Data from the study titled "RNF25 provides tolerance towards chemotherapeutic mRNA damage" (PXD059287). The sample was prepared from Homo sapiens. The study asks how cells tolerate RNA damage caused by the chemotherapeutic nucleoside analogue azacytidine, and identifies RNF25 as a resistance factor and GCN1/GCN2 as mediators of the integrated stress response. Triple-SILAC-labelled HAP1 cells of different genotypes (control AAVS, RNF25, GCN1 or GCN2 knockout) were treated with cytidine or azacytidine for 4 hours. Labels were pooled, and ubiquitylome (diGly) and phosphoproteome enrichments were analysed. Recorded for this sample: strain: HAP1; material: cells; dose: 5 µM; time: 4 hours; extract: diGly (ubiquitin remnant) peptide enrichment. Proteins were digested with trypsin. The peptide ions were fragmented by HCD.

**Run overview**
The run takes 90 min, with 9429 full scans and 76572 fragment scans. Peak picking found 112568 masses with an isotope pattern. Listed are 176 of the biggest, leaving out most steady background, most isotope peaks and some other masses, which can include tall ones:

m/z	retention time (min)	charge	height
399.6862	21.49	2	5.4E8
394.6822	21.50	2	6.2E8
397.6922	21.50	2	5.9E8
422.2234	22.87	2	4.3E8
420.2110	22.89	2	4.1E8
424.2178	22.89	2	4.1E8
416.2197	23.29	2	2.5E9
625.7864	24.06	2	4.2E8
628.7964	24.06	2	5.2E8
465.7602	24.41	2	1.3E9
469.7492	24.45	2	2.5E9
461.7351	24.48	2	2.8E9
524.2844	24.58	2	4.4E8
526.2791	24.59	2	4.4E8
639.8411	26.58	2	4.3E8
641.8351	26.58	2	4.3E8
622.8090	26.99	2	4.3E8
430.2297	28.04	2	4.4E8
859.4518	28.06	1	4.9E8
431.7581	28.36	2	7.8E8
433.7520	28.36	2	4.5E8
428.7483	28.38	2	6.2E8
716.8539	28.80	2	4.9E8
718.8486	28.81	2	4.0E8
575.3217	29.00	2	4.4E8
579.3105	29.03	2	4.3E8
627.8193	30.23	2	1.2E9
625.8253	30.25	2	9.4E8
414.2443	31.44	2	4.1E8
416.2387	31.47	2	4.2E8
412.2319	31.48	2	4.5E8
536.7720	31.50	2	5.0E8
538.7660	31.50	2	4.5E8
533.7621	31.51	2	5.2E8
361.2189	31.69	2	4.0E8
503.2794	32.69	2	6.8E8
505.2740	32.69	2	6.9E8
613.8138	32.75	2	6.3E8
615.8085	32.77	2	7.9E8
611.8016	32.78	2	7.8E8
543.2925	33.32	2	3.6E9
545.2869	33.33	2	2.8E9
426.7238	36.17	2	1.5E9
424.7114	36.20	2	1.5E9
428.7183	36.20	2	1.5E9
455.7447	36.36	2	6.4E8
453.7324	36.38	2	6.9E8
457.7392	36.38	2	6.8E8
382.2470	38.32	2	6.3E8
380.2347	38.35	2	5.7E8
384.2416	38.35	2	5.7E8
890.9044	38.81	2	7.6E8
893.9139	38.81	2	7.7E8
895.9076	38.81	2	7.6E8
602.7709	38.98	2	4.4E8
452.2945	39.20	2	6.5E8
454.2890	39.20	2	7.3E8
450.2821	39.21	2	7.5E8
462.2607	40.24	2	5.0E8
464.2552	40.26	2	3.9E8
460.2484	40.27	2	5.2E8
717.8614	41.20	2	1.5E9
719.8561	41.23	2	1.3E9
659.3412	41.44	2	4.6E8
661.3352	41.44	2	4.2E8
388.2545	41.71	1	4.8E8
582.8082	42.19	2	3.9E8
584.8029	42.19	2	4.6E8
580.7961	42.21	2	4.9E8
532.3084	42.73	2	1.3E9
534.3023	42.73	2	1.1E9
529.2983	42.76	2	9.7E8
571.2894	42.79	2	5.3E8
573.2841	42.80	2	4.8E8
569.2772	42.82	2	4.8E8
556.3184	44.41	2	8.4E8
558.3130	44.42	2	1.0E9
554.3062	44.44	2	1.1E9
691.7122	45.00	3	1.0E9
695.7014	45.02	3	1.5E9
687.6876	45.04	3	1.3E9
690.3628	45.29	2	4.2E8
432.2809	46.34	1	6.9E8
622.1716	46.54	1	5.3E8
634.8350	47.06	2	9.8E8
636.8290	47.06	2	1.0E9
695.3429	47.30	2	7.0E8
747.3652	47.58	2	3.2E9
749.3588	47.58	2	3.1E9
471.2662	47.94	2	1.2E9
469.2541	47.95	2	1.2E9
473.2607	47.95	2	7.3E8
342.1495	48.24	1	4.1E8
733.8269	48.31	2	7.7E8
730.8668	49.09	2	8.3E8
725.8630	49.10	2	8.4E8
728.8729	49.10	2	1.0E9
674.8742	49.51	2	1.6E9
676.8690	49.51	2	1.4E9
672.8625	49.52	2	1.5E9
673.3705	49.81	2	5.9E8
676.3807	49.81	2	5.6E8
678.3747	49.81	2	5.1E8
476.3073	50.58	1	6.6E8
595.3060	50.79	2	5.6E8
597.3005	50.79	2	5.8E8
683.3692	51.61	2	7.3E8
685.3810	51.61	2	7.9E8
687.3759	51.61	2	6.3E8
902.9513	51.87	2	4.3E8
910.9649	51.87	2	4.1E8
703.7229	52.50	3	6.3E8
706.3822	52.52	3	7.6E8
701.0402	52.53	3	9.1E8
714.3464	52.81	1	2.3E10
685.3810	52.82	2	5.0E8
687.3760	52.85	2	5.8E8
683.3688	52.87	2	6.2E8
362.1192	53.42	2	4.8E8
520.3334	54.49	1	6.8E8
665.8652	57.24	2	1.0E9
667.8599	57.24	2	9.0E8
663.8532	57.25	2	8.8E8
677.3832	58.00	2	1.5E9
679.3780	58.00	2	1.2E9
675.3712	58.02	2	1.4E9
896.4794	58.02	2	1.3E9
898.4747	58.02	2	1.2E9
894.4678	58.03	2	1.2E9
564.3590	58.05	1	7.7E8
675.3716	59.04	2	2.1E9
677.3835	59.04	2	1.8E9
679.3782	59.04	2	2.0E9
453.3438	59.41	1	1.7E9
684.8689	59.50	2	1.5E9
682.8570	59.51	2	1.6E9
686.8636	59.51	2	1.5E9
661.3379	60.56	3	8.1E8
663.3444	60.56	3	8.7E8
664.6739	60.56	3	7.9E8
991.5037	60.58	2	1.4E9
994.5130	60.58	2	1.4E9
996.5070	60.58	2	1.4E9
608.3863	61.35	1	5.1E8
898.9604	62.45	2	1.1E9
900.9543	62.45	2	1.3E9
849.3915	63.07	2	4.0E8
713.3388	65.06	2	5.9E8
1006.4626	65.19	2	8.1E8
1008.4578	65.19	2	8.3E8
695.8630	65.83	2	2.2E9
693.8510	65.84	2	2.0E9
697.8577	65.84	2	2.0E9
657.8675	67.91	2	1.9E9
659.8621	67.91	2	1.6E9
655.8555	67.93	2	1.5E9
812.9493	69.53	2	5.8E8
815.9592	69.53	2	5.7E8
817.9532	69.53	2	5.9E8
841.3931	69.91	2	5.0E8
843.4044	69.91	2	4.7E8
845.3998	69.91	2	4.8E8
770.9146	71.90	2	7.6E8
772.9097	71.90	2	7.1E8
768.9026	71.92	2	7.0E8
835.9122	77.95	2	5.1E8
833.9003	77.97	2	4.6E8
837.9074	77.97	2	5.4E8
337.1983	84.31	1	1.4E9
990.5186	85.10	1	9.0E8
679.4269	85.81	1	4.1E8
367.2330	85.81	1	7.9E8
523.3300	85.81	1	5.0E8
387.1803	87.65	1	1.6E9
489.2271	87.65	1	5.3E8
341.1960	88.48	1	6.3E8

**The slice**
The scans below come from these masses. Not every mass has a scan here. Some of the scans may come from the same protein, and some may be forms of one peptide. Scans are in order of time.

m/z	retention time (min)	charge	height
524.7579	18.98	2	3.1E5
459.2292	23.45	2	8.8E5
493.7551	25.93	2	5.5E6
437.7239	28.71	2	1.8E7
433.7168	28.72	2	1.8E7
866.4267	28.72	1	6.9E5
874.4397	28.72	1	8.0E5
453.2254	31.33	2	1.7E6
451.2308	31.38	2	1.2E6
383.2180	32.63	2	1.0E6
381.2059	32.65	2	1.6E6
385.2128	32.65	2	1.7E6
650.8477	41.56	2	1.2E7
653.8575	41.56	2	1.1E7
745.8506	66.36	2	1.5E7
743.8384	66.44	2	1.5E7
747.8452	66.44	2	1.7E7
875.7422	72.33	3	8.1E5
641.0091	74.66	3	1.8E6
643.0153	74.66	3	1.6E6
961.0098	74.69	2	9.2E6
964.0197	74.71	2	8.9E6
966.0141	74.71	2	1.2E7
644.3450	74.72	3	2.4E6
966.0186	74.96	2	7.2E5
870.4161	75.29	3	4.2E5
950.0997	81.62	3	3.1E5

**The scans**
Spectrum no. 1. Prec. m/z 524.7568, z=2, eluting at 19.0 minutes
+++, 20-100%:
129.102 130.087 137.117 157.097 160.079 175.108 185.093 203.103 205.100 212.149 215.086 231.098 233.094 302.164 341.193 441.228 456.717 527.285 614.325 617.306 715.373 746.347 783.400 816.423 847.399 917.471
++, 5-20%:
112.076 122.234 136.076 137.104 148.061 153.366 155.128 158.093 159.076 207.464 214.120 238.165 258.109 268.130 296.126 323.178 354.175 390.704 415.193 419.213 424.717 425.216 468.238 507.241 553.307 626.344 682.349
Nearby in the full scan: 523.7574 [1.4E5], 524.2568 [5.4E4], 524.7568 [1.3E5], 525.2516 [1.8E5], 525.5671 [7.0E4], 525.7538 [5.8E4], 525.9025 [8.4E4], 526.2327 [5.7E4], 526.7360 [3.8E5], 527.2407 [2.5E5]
Annotation:
y1-H2O	137.117
y1	155.128
a2	205.100
y2	212.149
b2-H2O	215.086
b2	233.094
y3-H2O	323.178
y3	341.193
y5	527.285
y6	614.325
y7	715.373
y8	816.423
y9	917.471
Shortlist:
1. MTTTSSVEGK[+8.0142]: 0.99

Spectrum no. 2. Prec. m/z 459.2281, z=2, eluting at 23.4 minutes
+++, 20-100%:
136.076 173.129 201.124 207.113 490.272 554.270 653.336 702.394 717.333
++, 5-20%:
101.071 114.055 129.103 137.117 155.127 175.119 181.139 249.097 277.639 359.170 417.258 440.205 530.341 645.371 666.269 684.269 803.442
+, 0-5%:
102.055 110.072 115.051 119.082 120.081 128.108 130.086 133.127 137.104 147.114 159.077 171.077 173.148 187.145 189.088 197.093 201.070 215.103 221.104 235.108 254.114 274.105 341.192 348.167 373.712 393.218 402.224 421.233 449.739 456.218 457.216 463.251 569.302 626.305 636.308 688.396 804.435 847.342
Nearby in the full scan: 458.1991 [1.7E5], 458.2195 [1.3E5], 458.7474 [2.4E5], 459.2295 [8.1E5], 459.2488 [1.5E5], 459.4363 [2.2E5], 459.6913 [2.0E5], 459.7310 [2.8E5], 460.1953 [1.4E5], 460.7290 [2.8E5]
Annotation:
immonium E	102.055
immonium Y	136.076
a2	173.129
y1	181.139
b2	201.124
y4++	277.639
y5++	359.170
y3-CH4SO	393.218
y3	457.216
y4-CH4SO	490.272
y4	554.270
y5-CH4SO	653.336
y5	717.333
Shortlist:
1. TVYPM[+15.9949]ER[+6.0201]: 0.95

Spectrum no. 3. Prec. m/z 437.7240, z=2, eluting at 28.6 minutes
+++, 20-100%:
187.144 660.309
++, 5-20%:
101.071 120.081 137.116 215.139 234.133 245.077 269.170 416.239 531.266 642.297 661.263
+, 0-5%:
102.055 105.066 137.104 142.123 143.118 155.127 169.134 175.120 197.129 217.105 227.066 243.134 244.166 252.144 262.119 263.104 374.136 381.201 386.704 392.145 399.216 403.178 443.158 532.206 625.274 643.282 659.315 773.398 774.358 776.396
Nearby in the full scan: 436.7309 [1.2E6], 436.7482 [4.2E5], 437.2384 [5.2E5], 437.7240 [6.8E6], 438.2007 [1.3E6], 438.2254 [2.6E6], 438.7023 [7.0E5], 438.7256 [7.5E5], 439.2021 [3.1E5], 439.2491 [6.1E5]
Annotation:
immonium E	102.055
immonium F	120.081
y1-H2O	137.116
y1	155.127
a2	187.144
b2-H2O	197.129
b2	215.139
internal-ED-H2O	227.066
internal-IE	243.134
internal-ED	245.077
y2-NH3	252.144
internal-FN	262.119
internal-DF	263.104
y2	269.170
internal-EDF-H2O	374.136
internal-EDF	392.145
y3-NH3	399.216
y3	416.239
y4	531.266
y5-H2O	642.297
y5-NH3	643.282
y5	660.309
y6	773.398
Shortlist:
1. TIEDFNK[+8.0142]: 0.99

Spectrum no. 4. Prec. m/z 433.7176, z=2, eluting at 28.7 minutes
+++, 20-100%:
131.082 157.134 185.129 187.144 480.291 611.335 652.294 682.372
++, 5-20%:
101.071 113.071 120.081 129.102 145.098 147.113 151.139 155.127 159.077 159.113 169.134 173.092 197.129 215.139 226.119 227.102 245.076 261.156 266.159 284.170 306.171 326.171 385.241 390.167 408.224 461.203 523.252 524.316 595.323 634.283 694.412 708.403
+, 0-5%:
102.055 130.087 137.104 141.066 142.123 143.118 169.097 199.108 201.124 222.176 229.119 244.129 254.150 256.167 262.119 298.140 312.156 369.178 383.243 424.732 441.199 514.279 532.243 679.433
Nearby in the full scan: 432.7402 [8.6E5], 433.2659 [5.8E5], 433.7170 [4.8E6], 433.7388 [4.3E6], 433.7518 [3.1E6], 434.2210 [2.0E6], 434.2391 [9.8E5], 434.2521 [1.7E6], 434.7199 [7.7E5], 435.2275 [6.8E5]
Compared with scan 3, the neutral mass is about 8.01 Da lighter. The peaks in common include scan 3's b2. Moved by the same mass: scan 3's y1 to 147.113, y2 to 261.156, y3 to 408.224, y4 to 523.252, y5 to 652.294.
Annotation:
immonium E	102.055
immonium F	120.081
y1-H2O	129.102
y1-NH3	130.087
y1	147.113
a2	187.144
b2-H2O	197.129
b2	215.139
y2-NH3	244.129
y2	261.156
b3-H2O	326.171
y3	408.224
b4-H2O	441.199
y4	523.252
y5-H2O	634.283
y5	652.294
Shortlist:
1. TIEDFNK: 0.99

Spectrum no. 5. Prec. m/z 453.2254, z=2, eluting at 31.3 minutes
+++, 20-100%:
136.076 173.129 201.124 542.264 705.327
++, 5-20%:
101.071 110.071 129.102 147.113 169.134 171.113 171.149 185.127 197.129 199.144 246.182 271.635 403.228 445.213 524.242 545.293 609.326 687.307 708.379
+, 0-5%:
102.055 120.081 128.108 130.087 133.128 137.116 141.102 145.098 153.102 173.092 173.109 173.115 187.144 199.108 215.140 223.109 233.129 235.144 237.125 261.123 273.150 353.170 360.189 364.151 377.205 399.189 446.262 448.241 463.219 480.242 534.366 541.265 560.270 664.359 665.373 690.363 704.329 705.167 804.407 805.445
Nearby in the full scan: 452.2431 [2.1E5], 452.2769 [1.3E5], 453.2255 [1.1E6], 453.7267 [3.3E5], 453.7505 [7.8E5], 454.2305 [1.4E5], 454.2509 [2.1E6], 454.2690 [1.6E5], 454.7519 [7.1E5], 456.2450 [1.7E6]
Against scan 2, this peptide measures about 12.01 Da lighter. The peaks in common include that scan's b2. Moved by the same mass, divided by the ion's charge: that scan's y3 to 445.213, y4 to 542.264, y4++ to 271.635, y5 to 705.327, y5++ to 353.170.
Annotation:
immonium E	102.055
immonium Y	136.076
a2	173.129
y1	185.127
b2	201.124
internal-YP-CO	233.129
internal-YP	261.123
y4++	271.635
y5++	353.170
internal-VYP	360.189
y3	445.213
y4	542.264
y5	705.327
Shortlist:
1. TVYPMER[+10.0083]: 0.98

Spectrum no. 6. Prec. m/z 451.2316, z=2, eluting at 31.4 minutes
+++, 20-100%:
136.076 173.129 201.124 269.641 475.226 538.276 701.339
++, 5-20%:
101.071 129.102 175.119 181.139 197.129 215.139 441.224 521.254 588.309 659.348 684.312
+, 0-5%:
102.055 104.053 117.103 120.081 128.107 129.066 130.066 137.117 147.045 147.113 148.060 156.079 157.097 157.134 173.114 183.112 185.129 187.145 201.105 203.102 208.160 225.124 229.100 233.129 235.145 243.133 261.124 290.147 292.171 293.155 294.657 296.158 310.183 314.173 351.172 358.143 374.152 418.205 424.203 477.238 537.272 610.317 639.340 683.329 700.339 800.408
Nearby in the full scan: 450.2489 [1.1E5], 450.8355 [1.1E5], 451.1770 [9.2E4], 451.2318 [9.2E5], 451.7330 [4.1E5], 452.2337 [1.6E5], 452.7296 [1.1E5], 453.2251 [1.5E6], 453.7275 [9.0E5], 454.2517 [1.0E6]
Relative to scan 2, the neutral mass is about 15.99 Da lighter. Shared peaks include scan 2's b2 and y1. Moved by the same mass, divided by the ion's charge: that scan's y3 to 441.224, y4 to 538.276, y4++ to 269.641, y5 to 701.339, y5++ to 351.172.
Annotation:
immonium E	102.055
immonium M	104.053
immonium Y	136.076
a2	173.129
y1	181.139
b2-H2O	183.112
internal-PM-CO	201.105
b2	201.124
internal-PM	229.100
internal-YP-CO	233.129
internal-YP	261.124
y4++	269.641
y2-H2O	292.171
y2-NH3	293.155
y2	310.183
y5++	351.172
internal-PME	358.143
y3	441.224
y4-NH3	521.254
y4	538.276
y5-H2O	683.329
y5-NH3	684.312
y5	701.339
y6	800.408
Shortlist:
1. TVYPMER[+6.0201]: 0.99

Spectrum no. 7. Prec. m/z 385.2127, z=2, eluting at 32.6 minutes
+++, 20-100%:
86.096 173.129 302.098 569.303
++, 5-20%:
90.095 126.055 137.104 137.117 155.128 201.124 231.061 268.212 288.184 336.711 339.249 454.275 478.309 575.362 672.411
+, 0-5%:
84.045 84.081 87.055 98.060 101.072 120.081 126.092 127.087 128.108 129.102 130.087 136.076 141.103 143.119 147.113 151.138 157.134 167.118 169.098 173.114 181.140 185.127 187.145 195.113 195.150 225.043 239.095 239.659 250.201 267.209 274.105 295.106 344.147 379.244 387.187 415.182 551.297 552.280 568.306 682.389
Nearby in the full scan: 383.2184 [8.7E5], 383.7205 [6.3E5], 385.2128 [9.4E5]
Annotation:
immonium L/I	86.096
y1-H2O	137.117
y1	155.128
internal-AL-CO	157.134
a2	173.129
internal-AL	185.127
b2	201.124
internal-DD	231.061
y2-H2O	250.201
y2	268.212
internal-DDA	302.098
y3	339.249
internal-LDD	344.147
internal-LDDA	415.182
y4	454.275
y5-H2O	551.297
y5-NH3	552.280
y5	569.303
y6	682.389
Shortlist:
1. SLDDALK[+8.0142]: 0.99

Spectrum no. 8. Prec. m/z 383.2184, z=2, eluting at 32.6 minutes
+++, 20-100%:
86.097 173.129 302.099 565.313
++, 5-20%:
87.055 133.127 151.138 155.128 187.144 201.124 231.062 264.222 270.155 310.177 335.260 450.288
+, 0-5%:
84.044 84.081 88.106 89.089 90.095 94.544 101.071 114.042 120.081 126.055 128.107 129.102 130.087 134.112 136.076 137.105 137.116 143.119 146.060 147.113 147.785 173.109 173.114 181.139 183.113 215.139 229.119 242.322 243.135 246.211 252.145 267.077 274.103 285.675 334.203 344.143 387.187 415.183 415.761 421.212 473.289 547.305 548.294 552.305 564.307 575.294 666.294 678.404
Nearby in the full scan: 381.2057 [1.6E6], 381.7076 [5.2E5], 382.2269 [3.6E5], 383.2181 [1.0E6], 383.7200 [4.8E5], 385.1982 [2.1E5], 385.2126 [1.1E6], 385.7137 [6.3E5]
Compared with scan 7, this peptide measures about 3.99 Da lighter. The peaks in common include that scan's b2. Shifted by that mass: scan 7's y1 to 151.138, y2 to 264.222, y3 to 335.260, y4 to 450.288, y5 to 565.313.
Annotation:
immonium L/I	86.097
y1-H2O	133.127
y1-NH3	134.112
y1	151.138
a2	173.129
b2-H2O	183.113
b2	201.124
internal-LD	229.119
internal-DD	231.062
y2-H2O	246.211
y2	264.222
internal-DDA	302.099
y3	335.260
internal-LDD	344.143
internal-LDDA	415.183
y4	450.288
y5-H2O	547.305
y5	565.313
y6	678.404
Shortlist:
1. SLDDALK[+4.0251]: 0.99

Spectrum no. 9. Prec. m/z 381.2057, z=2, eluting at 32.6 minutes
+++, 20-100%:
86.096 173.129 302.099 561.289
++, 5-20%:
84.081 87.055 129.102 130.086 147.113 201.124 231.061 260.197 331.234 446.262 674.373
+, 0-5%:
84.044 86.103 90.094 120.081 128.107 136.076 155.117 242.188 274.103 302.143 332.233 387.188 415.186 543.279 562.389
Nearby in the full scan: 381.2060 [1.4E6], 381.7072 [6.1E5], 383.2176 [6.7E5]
Relative to scan 8, this peptide measures about 4.03 Da lighter. The peaks in common include scan 8's b2. Moved by the same mass: scan 8's y1 to 147.113, y2 to 260.197, y3 to 331.234, y4 to 446.262, y5 to 561.289.
Annotation:
immonium K-NH3	84.081
immonium L/I	86.096
y1-H2O	129.102
y1-NH3	130.086
y1	147.113
a2	173.129
b2	201.124
internal-DD	231.061
y2-H2O	242.188
y2	260.197
internal-DDA	302.099
y3	331.234
internal-LDDA	415.186
y4	446.262
y5-H2O	543.279
y5	561.289
y6	674.373
Shortlist:
1. SLDDALK: 0.99

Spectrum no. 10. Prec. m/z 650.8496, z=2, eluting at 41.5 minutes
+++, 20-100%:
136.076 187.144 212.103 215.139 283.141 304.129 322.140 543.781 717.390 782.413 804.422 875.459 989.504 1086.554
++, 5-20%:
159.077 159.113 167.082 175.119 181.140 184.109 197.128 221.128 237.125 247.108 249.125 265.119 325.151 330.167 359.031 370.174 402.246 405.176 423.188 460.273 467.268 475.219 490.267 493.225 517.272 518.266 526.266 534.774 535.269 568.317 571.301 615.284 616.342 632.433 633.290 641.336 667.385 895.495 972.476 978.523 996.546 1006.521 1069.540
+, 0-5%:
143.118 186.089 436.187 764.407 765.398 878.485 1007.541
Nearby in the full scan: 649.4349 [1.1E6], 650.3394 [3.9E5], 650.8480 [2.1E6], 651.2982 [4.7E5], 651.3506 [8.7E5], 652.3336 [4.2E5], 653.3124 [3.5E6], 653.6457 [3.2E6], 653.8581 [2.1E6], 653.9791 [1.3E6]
Annotation:
internal-AS	159.077
y1	175.119
internal-PN-CO	184.109
internal-NA	186.089
a2	187.144
b2-H2O	197.128
internal-PN	212.103
b2	215.139
internal-PNA	283.141
internal-PNAS	370.174
y3	402.246
y4	517.272
y10-H2O++	534.774
y10-NH3++	535.269
y10++	543.781
y5	616.342
y6	717.390
y7	804.422
y8	875.459
y9-NH3	972.476
y9	989.504
y10	1086.554
Shortlist:
1. TLPNASTVDNIR: 0.99

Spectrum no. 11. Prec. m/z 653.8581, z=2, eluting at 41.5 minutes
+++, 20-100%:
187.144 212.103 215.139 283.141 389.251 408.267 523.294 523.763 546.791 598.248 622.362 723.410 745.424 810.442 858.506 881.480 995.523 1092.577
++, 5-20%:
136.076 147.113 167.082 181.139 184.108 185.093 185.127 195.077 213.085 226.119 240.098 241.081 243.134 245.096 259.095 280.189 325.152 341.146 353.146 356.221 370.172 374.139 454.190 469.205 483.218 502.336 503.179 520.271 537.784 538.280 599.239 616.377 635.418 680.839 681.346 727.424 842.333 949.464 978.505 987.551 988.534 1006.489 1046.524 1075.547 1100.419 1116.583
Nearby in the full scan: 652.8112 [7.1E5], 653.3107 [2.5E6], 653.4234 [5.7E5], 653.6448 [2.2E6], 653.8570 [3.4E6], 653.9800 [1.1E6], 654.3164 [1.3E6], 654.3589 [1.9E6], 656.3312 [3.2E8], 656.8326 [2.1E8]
Against scan 10, this peptide measures about 6.02 Da heavier. The peaks in common include scan 10's b2. Shifted by that mass: that scan's y1 to 181.139, y3 to 408.267, y4 to 523.294, y5 to 622.362, y6 to 723.410.
Annotation:
y1	181.139
internal-PN-CO	184.108
a2	187.144
internal-PN	212.103
b2	215.139
internal-PNA	283.141
internal-PNAS	370.172
y3	408.267
y4	523.294
y10-H2O++	537.784
y10-NH3++	538.280
y10++	546.791
y5	622.362
y6	723.410
y7	810.442
y8	881.480
y9-NH3	978.505
y9	995.523
y10-NH3	1075.547
y10	1092.577
Shortlist:
1. TLPNASTVDNIR[+6.0201]: 0.99

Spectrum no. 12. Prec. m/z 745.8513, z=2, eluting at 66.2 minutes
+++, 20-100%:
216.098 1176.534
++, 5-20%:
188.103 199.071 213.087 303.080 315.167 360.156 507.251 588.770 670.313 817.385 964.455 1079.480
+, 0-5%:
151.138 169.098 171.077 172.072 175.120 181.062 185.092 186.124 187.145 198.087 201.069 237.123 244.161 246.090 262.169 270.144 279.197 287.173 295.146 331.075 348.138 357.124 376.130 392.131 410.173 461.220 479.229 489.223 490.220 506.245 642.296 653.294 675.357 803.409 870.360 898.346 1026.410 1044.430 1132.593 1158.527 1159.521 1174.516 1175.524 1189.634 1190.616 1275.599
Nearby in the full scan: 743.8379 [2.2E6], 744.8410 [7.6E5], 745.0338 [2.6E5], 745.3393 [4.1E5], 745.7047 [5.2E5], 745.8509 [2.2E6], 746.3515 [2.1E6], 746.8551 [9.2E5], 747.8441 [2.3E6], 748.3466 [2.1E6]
Annotation:
y1	151.138
internal-PD-CO	185.092
a2	188.103
b2-H2O	198.087
b2-NH3	199.071
internal-PD	213.087
b2	216.098
y2-NH3	262.169
y2	279.197
a3	287.173
internal-FF	295.146
b3	315.167
internal-C[+125.0477]Q	357.124
internal-PDF	360.156
internal-YC[+125.0477]	392.131
internal-DFF	410.173
y3	507.251
y8++	588.770
y4-NH3	653.294
y4	670.313
y5	817.385
internal-PDFFYC[+125.0477]	898.346
y6	964.455
y7	1079.480
y8-H2O	1158.527
y8	1176.534
y9	1275.599
Shortlist:
1. TNVPDFFYC[+125.0477]QK[+4.0251]: 0.90

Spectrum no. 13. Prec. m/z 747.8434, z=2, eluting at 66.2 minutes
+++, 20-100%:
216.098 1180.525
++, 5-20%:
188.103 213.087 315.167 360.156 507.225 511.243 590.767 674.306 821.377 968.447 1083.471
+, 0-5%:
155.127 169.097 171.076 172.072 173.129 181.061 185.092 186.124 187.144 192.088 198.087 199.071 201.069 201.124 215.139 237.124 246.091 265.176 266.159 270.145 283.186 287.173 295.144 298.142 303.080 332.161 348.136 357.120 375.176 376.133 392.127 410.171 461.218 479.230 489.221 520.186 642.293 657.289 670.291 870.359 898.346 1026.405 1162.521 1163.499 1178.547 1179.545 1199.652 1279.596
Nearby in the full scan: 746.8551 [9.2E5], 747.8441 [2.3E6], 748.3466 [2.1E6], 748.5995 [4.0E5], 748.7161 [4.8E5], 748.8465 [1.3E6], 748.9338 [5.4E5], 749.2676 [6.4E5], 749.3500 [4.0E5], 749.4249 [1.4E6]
Against scan 12, this peptide measures about 3.98 Da heavier. Shared peaks include that scan's b2 and b3. Moved by the same mass: that scan's y1 to 155.127, y2 to 283.186, y3 to 511.243, y6 to 968.447, y7 to 1083.471.
Annotation:
y1	155.127
internal-PD-CO	185.092
a2	188.103
b2-H2O	198.087
b2-NH3	199.071
internal-PD	213.087
b2	216.098
y2-H2O	265.176
y2-NH3	266.159
y2	283.186
a3	287.173
internal-FF	295.144
b3-NH3	298.142
b3	315.167
internal-C[+125.0477]Q	357.120
internal-PDF	360.156
internal-YC[+125.0477]	392.127
internal-DFF	410.171
internal-PDFF	507.225
y3	511.243
internal-YC[+125.0477]Q	520.186
y8++	590.767
b6-NH3	657.289
internal-PDFFY	670.291
b7	821.377
internal-PDFFYC[+125.0477]	898.346
y6	968.447
y7	1083.471
y8-H2O	1162.521
y8-NH3	1163.499
y8	1180.525
y9	1279.596
Shortlist:
1. TNVPDFFYC[+125.0477]QK[+8.0142]: 0.90

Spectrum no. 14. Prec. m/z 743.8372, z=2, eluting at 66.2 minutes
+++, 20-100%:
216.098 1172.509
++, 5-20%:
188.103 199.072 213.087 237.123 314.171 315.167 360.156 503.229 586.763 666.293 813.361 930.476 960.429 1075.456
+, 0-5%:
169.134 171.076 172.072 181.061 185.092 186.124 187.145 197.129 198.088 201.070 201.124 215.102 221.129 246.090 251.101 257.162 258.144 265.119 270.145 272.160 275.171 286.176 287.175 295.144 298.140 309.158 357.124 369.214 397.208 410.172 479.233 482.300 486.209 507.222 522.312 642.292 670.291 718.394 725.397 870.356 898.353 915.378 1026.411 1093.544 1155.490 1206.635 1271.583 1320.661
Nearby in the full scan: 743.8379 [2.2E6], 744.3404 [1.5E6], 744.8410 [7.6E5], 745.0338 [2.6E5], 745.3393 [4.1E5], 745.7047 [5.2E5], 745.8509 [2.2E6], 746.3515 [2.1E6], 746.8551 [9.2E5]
Compared with scan 12, this peptide measures about 4.03 Da lighter. The peaks in common include that scan's b2 and b3. Shifted by that mass: scan 12's y2 to 275.171, y3 to 503.229, y4 to 666.293, y5 to 813.361, y6 to 960.429.
Annotation:
internal-VP-CO	169.134
internal-PD-CO	185.092
a2	188.103
internal-VP	197.129
b2-H2O	198.088
b2-NH3	199.072
internal-PD	213.087
b2	216.098
y2-H2O	257.162
y2-NH3	258.144
y2	275.171
a3	287.175
internal-FF	295.144
b3-NH3	298.140
b3	315.167
internal-C[+125.0477]Q	357.124
internal-PDF	360.156
internal-DFF	410.172
y3	503.229
internal-PDFF	507.222
y8++	586.763
y4	666.293
internal-PDFFY	670.291
y5	813.361
y6	960.429
y7	1075.456
y8-NH3	1155.490
y8	1172.509
y9	1271.583
Shortlist:
1. TNVPDFFYC[+125.0477]QK: 0.90

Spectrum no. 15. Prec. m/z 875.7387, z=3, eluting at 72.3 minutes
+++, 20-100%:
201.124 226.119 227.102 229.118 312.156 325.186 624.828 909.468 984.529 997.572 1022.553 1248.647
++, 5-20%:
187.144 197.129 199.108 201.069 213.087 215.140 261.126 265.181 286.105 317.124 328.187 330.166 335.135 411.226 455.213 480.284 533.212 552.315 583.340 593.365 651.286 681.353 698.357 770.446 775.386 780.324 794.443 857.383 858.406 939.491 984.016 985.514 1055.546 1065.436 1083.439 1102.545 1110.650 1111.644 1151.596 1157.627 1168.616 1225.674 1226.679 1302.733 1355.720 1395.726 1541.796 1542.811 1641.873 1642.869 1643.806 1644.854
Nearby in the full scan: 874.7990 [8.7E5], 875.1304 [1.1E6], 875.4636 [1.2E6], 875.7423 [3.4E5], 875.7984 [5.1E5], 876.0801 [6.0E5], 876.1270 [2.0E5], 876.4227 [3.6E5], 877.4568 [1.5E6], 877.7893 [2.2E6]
Annotation:
b2-CH4SO	197.129
b2	261.126
b3-CH4SO	325.186
internal-PEID	455.213
y3	552.315
y9++	624.828
b5	651.286
y4	681.353
y10++	698.357
b6	780.324
y5	794.443
y6	909.468
y7	1022.553
b9	1083.439
y8	1151.596
y9	1248.647
y10	1395.726
Shortlist:
1. IM[+15.9949]QDFESDTFFPEIDLEK[+114.0429]YK: 0.85
2. IM[+15.9949]QDFESDTFFPEIDLEKYK[+114.0429]: 0.10
These differ only in where the modification sits.

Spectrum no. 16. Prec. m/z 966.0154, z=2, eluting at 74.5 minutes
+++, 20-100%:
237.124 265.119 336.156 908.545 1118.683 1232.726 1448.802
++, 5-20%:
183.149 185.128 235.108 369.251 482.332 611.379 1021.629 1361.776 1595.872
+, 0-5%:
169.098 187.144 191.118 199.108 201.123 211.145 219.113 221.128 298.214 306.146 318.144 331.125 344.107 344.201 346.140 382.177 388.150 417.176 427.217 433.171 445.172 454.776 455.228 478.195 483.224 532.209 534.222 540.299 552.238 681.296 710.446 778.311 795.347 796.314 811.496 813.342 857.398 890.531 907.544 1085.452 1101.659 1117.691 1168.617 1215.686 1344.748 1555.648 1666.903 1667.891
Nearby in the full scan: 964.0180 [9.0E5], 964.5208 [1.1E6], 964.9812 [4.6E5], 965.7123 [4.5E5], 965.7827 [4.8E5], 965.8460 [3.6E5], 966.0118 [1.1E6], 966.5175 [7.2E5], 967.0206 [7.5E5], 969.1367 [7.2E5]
Annotation:
internal-PL-CO	183.149
y1	185.128
internal-AF-CO	191.118
internal-PT	199.108
internal-TV	201.123
internal-PL	211.145
internal-AF	219.113
internal-YA	235.108
a2	237.124
b2	265.119
y2	298.214
internal-AFS	306.146
b3-H2O	318.144
internal-SEN	331.125
b3	336.156
y3	369.251
internal-YAF	382.177
internal-PTVE	427.217
y8++	454.776
a4	455.228
internal-FSEN	478.195
y4	482.332
b4	483.224
y5	611.379
y6	710.446
b7-NH3	796.314
y7	811.496
b7	813.342
y8-H2O	890.531
y8	908.545
y9	1021.629
y10-NH3	1101.659
y10	1118.683
y11	1232.726
y12-NH3	1344.748
y12	1361.776
y13	1448.802
y14	1595.872
y15	1666.903
Shortlist:
1. TYAFSENPLPTVEIAIR[+10.0083]: 0.99

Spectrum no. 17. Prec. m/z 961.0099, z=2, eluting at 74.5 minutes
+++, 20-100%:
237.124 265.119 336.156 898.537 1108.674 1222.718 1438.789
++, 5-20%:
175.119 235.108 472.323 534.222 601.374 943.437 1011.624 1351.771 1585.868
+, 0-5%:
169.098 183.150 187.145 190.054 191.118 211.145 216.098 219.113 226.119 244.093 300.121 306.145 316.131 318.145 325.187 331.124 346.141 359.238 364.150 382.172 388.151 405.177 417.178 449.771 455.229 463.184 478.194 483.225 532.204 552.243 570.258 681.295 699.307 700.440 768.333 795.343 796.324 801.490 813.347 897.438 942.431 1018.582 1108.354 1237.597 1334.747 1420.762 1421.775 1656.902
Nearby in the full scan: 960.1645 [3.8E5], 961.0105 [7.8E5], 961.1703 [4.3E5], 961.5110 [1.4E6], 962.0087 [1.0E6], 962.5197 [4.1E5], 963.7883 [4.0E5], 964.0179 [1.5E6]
Against scan 16, the neutral mass is about 10.01 Da lighter. Shared peaks include scan 16's b2, b3, b4 and b7. Moved by the same mass: that scan's y1 to 175.119, y3 to 359.238, y4 to 472.323, y5 to 601.374, y6 to 700.440.
Annotation:
y1	175.119
internal-PL-CO	183.150
internal-AF-CO	191.118
internal-PL	211.145
internal-EN-CO	216.098
internal-AF	219.113
internal-YA	235.108
a2	237.124
internal-EN	244.093
b2	265.119
internal-AFS	306.145
b3-H2O	318.145
internal-NPL	325.187
internal-SEN	331.124
b3	336.156
internal-FSE-H2O	346.141
y3	359.238
internal-FSE	364.150
y8++	449.771
a4	455.229
y4	472.323
internal-FSEN	478.194
b4	483.225
b5-H2O	552.243
b5	570.258
y5	601.374
b6-H2O	681.295
b6	699.307
y6	700.440
b7-H2O	795.343
b7-NH3	796.324
y7	801.490
b7	813.347
y8	898.537
y9	1011.624
y10	1108.674
y11	1222.718
y12-NH3	1334.747
y12	1351.771
y13-H2O	1420.762
y13-NH3	1421.775
y13	1438.789
y14	1585.868
y15	1656.902
Shortlist:
1. TYAFSENPLPTVEIAIR: 0.99

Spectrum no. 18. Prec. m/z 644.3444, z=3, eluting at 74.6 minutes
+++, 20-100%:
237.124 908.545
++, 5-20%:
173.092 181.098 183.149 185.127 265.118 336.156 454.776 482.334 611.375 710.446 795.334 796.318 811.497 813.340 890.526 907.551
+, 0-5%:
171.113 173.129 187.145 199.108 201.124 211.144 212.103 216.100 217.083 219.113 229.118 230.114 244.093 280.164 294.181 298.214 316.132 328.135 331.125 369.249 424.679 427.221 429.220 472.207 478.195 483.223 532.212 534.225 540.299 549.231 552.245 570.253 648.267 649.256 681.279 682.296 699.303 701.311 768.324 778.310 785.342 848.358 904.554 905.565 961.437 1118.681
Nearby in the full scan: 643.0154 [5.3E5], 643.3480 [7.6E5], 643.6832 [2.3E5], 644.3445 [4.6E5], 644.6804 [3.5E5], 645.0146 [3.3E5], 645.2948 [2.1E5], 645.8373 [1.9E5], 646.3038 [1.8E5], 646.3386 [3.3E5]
Same neutral mass as scan 16, at another charge and at about the same time. Recurring here: scan 16's y3, y4, y5, y6, y7, y8, y8++ and y10.
Annotation:
internal-PT-CO	171.113
internal-TV-CO	173.129
internal-PT-H2O	181.098
internal-PL-CO	183.149
y1	185.127
internal-PT	199.108
internal-TV	201.124
internal-PL	211.144
internal-NP	212.103
internal-EN-CO	216.100
internal-SE	217.083
internal-AF	219.113
internal-VE	229.118
a2	237.124
internal-EN	244.093
b2	265.118
y2	298.214
internal-SEN	331.125
b3	336.156
y3	369.249
internal-PTVE	427.221
y8++	454.776
internal-FSEN	478.195
y4	482.334
b4	483.223
b5-H2O	552.245
b5	570.253
y5	611.375
b6	699.303
y6	710.446
b7-H2O	795.334
b7-NH3	796.318
y7	811.497
b7	813.340
y8-H2O	890.526
y8	908.545
y10	1118.681
Shortlist:
1. TYAFSENPLPTVEIAIR[+10.0083]: 0.99

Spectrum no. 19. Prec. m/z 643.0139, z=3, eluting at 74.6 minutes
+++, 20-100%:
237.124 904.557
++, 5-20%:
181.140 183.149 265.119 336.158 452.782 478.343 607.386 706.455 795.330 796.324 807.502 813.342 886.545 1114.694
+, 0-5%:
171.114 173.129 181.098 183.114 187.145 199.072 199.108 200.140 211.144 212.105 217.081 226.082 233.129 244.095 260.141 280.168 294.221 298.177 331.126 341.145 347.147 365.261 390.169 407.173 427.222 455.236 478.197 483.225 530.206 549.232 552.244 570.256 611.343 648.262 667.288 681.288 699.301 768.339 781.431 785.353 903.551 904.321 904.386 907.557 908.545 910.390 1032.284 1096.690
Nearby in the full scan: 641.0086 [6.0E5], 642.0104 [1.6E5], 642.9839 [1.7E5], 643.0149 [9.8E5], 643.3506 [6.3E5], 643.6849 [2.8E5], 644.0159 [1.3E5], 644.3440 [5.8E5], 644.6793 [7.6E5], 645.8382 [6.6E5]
Compared with scan 17, this peptide measures about 6.01 Da heavier. Shared peaks include that scan's b2, b3, b4, b5, b6 and b7. Shifted by that mass: that scan's y1 to 181.140, y3 to 365.261, y4 to 478.343, y5 to 607.386, y6 to 706.455.
Annotation:
internal-PT-CO	171.114
internal-PT-H2O	181.098
y1	181.140
internal-PL-CO	183.149
internal-SE-H2O	199.072
internal-PT	199.108
internal-PL	211.144
internal-NP	212.105
internal-SE	217.081
internal-EN-H2O	226.082
a2	237.124
internal-EN	244.095
b2	265.119
internal-PTV-H2O	280.168
y2	294.221
internal-PTV	298.177
internal-SEN	331.126
b3	336.158
internal-ENP	341.145
y3	365.261
internal-PTVE	427.222
y8++	452.782
internal-FSEN	478.197
y4	478.343
b4	483.225
b5-H2O	552.244
b5	570.256
y5	607.386
internal-PTVEIA	611.343
b6-H2O	681.288
b6	699.301
y6	706.455
b7-H2O	795.330
b7-NH3	796.324
y7	807.502
b7	813.342
y8-H2O	886.545
y8	904.557
b8	910.390
y10-H2O	1096.690
y10	1114.694
Shortlist:
1. TYAFSENPLPTVEIAIR[+6.0201]: 0.99

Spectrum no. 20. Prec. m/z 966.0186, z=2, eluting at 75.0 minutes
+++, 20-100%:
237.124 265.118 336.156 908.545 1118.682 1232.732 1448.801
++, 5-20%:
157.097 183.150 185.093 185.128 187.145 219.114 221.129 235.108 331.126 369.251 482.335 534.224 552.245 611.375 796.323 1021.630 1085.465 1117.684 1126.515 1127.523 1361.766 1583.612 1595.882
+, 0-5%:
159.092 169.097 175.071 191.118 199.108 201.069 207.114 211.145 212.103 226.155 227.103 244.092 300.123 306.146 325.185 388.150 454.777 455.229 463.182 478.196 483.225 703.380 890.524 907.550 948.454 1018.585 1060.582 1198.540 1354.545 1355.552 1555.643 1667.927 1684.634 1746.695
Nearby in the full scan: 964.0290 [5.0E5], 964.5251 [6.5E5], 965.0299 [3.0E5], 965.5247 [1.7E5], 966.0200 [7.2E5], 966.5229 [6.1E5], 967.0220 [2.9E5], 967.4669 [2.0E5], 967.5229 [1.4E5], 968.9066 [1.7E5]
Same precursor as scan 16 and at about the same time. The peaks in common include scan 16's y8, y8++, y9, y10, y11, y12, y13 and y14.
Annotation:
internal-PL-CO	183.150
y1	185.128
internal-AF-CO	191.118
internal-PT	199.108
internal-YA-CO	207.114
internal-PL	211.145
internal-NP	212.103
internal-AF	219.114
internal-YA	235.108
a2	237.124
internal-EN	244.092
b2	265.118
internal-AFS	306.146
internal-NPL	325.185
internal-SEN	331.126
b3	336.156
y3	369.251
y8++	454.777
a4	455.229
internal-FSEN	478.196
y4	482.335
b4	483.225
b5-H2O	552.245
y5	611.375
b7-NH3	796.323
y8	908.545
y9	1021.630
y10	1118.682
y11	1232.732
y12	1361.766
y13	1448.801
y14	1595.882
Shortlist:
1. TYAFSENPLPTVEIAIR[+10.0083]: 0.99

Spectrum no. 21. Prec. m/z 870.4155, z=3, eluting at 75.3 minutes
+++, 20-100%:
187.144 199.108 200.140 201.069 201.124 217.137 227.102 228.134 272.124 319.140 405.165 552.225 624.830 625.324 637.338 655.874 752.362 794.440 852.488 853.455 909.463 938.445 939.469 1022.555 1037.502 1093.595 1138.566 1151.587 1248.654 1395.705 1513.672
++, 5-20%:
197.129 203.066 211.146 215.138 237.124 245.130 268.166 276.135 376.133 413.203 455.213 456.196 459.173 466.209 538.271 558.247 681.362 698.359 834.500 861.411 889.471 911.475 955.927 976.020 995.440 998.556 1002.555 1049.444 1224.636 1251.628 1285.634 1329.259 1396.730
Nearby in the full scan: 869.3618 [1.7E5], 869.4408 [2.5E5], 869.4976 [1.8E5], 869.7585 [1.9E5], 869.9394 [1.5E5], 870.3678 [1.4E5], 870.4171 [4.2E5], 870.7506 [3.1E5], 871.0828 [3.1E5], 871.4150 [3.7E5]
Relative to scan 15, this peptide measures about 15.97 Da lighter. Recurring here: that scan's y5, y6, y7, y8, y9, y9++, y10 and y10++.
Annotation:
a2	217.137
b2	245.130
internal-PEID	455.213
y9++	624.830
y4	681.362
y10++	698.359
y5	794.440
y6	909.463
y7	1022.555
b9-H2O	1049.444
y8	1151.587
y9	1248.654
y10	1395.705
Shortlist:
1. IMQDFESDTFFPEIDLEKYK[+114.0429]: 0.60
2. IMQDFESDTFFPEIDLEK[+114.0429]YK: 0.30
These differ only in where the modification sits.

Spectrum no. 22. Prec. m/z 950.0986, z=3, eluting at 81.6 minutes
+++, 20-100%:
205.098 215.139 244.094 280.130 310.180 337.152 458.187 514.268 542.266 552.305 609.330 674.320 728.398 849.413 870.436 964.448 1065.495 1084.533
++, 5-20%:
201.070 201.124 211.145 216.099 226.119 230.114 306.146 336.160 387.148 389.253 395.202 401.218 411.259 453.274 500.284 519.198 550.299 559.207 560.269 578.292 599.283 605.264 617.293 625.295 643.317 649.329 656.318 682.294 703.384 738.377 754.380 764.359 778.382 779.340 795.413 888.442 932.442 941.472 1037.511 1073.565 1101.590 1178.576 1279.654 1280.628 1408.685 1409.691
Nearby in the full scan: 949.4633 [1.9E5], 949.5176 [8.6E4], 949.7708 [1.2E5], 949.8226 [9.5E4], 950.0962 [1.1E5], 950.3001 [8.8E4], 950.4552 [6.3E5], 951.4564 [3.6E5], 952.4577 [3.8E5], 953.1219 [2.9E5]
Annotation:
b2	216.099
y2	389.253
y3-H2O	500.284
y5	778.382
y6	849.413
y7	964.448
y8	1065.495
y9	1178.576
Shortlist:
1. NTGDADQWC[+125.0477]PLLETLTDAEMEKK[+114.0429] isolated at M+1: 0.55
2. NTGDADQWC[+125.0477]PLLETLTDAEMEK[+114.0429]K isolated at M+1: 0.25
3. NTGDADQ[+0.9840]WC[+125.0477]PLLETLTDAEMEK[+114.0429]K: 0.05

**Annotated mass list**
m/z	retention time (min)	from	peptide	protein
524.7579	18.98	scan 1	MTTTSSVEGK[+8.0142]	DHFR (or a close relative)
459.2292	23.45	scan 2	TVYPM[+15.9949]ER[+6.0201]	LIMA1 (or a close relative)
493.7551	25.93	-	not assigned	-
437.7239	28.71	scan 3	TIEDFNK[+8.0142]	PHF23
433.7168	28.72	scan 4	TIEDFNK	PHF23
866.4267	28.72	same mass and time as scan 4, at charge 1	TIEDFNK	PHF23
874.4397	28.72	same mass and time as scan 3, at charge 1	TIEDFNK[+8.0142]	PHF23
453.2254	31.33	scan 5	TVYPMER[+10.0083]	LIMA1 (or a close relative)
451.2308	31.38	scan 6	TVYPMER[+6.0201]	LIMA1 (or a close relative)
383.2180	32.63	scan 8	SLDDALK[+4.0251]	DHFR (or a close relative)
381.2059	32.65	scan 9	SLDDALK	DHFR (or a close relative)
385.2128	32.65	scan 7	SLDDALK[+8.0142]	DHFR (or a close relative)
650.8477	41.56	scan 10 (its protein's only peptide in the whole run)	TLPNASTVDNIR	MLH1 (rests on one peptide)
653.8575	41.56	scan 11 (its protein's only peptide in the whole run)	TLPNASTVDNIR[+6.0201]	MLH1 (rests on one peptide)
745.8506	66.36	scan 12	TNVPDFFYC[+125.0477]QK[+4.0251]	PHF23
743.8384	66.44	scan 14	TNVPDFFYC[+125.0477]QK	PHF23
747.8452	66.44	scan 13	TNVPDFFYC[+125.0477]QK[+8.0142]	PHF23
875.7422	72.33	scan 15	IM[+15.9949]QDFESDTFFPEIDLEK[+114.0429]YK (site uncertain)	DHFR
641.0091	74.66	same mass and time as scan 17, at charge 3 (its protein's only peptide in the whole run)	TYAFSENPLPTVEIAIR	SMARCB1 (rests on one peptide)
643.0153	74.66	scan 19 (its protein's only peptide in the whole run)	TYAFSENPLPTVEIAIR[+6.0201]	SMARCB1 (rests on one peptide)
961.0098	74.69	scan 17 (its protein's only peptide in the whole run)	TYAFSENPLPTVEIAIR	SMARCB1 (rests on one peptide)
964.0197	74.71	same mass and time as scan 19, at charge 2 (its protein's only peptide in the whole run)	TYAFSENPLPTVEIAIR[+6.0201]	SMARCB1 (rests on one peptide)
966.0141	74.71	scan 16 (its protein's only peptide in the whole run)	TYAFSENPLPTVEIAIR[+10.0083]	SMARCB1 (rests on one peptide)
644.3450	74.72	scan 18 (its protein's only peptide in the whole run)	TYAFSENPLPTVEIAIR[+10.0083]	SMARCB1 (rests on one peptide)
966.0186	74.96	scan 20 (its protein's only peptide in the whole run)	TYAFSENPLPTVEIAIR[+10.0083]	SMARCB1 (rests on one peptide)
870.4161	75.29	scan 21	IMQDFESDTFFPEIDLEKYK[+114.0429] (site uncertain)	DHFR
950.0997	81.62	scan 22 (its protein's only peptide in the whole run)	NTGDADQWC[+125.0477]PLLETLTDAEMEKK[+114.0429] isolated at M+1 (modification uncertain)	SMARCB1 (rests on one peptide)

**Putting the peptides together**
- Scans 1, 7, 8, 9, 15 and 21: 3 peptides of Dihydrofolate reductase (DHFR, P00374). These scans cover residues 38-47, 93-99 and 139-158 of its 187 residues. 2 of the peptides could also come from a close relative.
- Scans 3, 4, 12, 13 and 14: 2 peptides of PHD finger protein 23 (PHF23, Q9BUL5). These scans cover residues 30-36 and 373-383 of its 403 residues.
- Scans 16, 17, 18, 19, 20 and 22: 2 peptides of SWI/SNF-related matrix-associated actin-dependent regulator of chromatin subfamily B member 1 (SMARCB1, Q12824). These scans cover residues 325-364 of its 385 residues.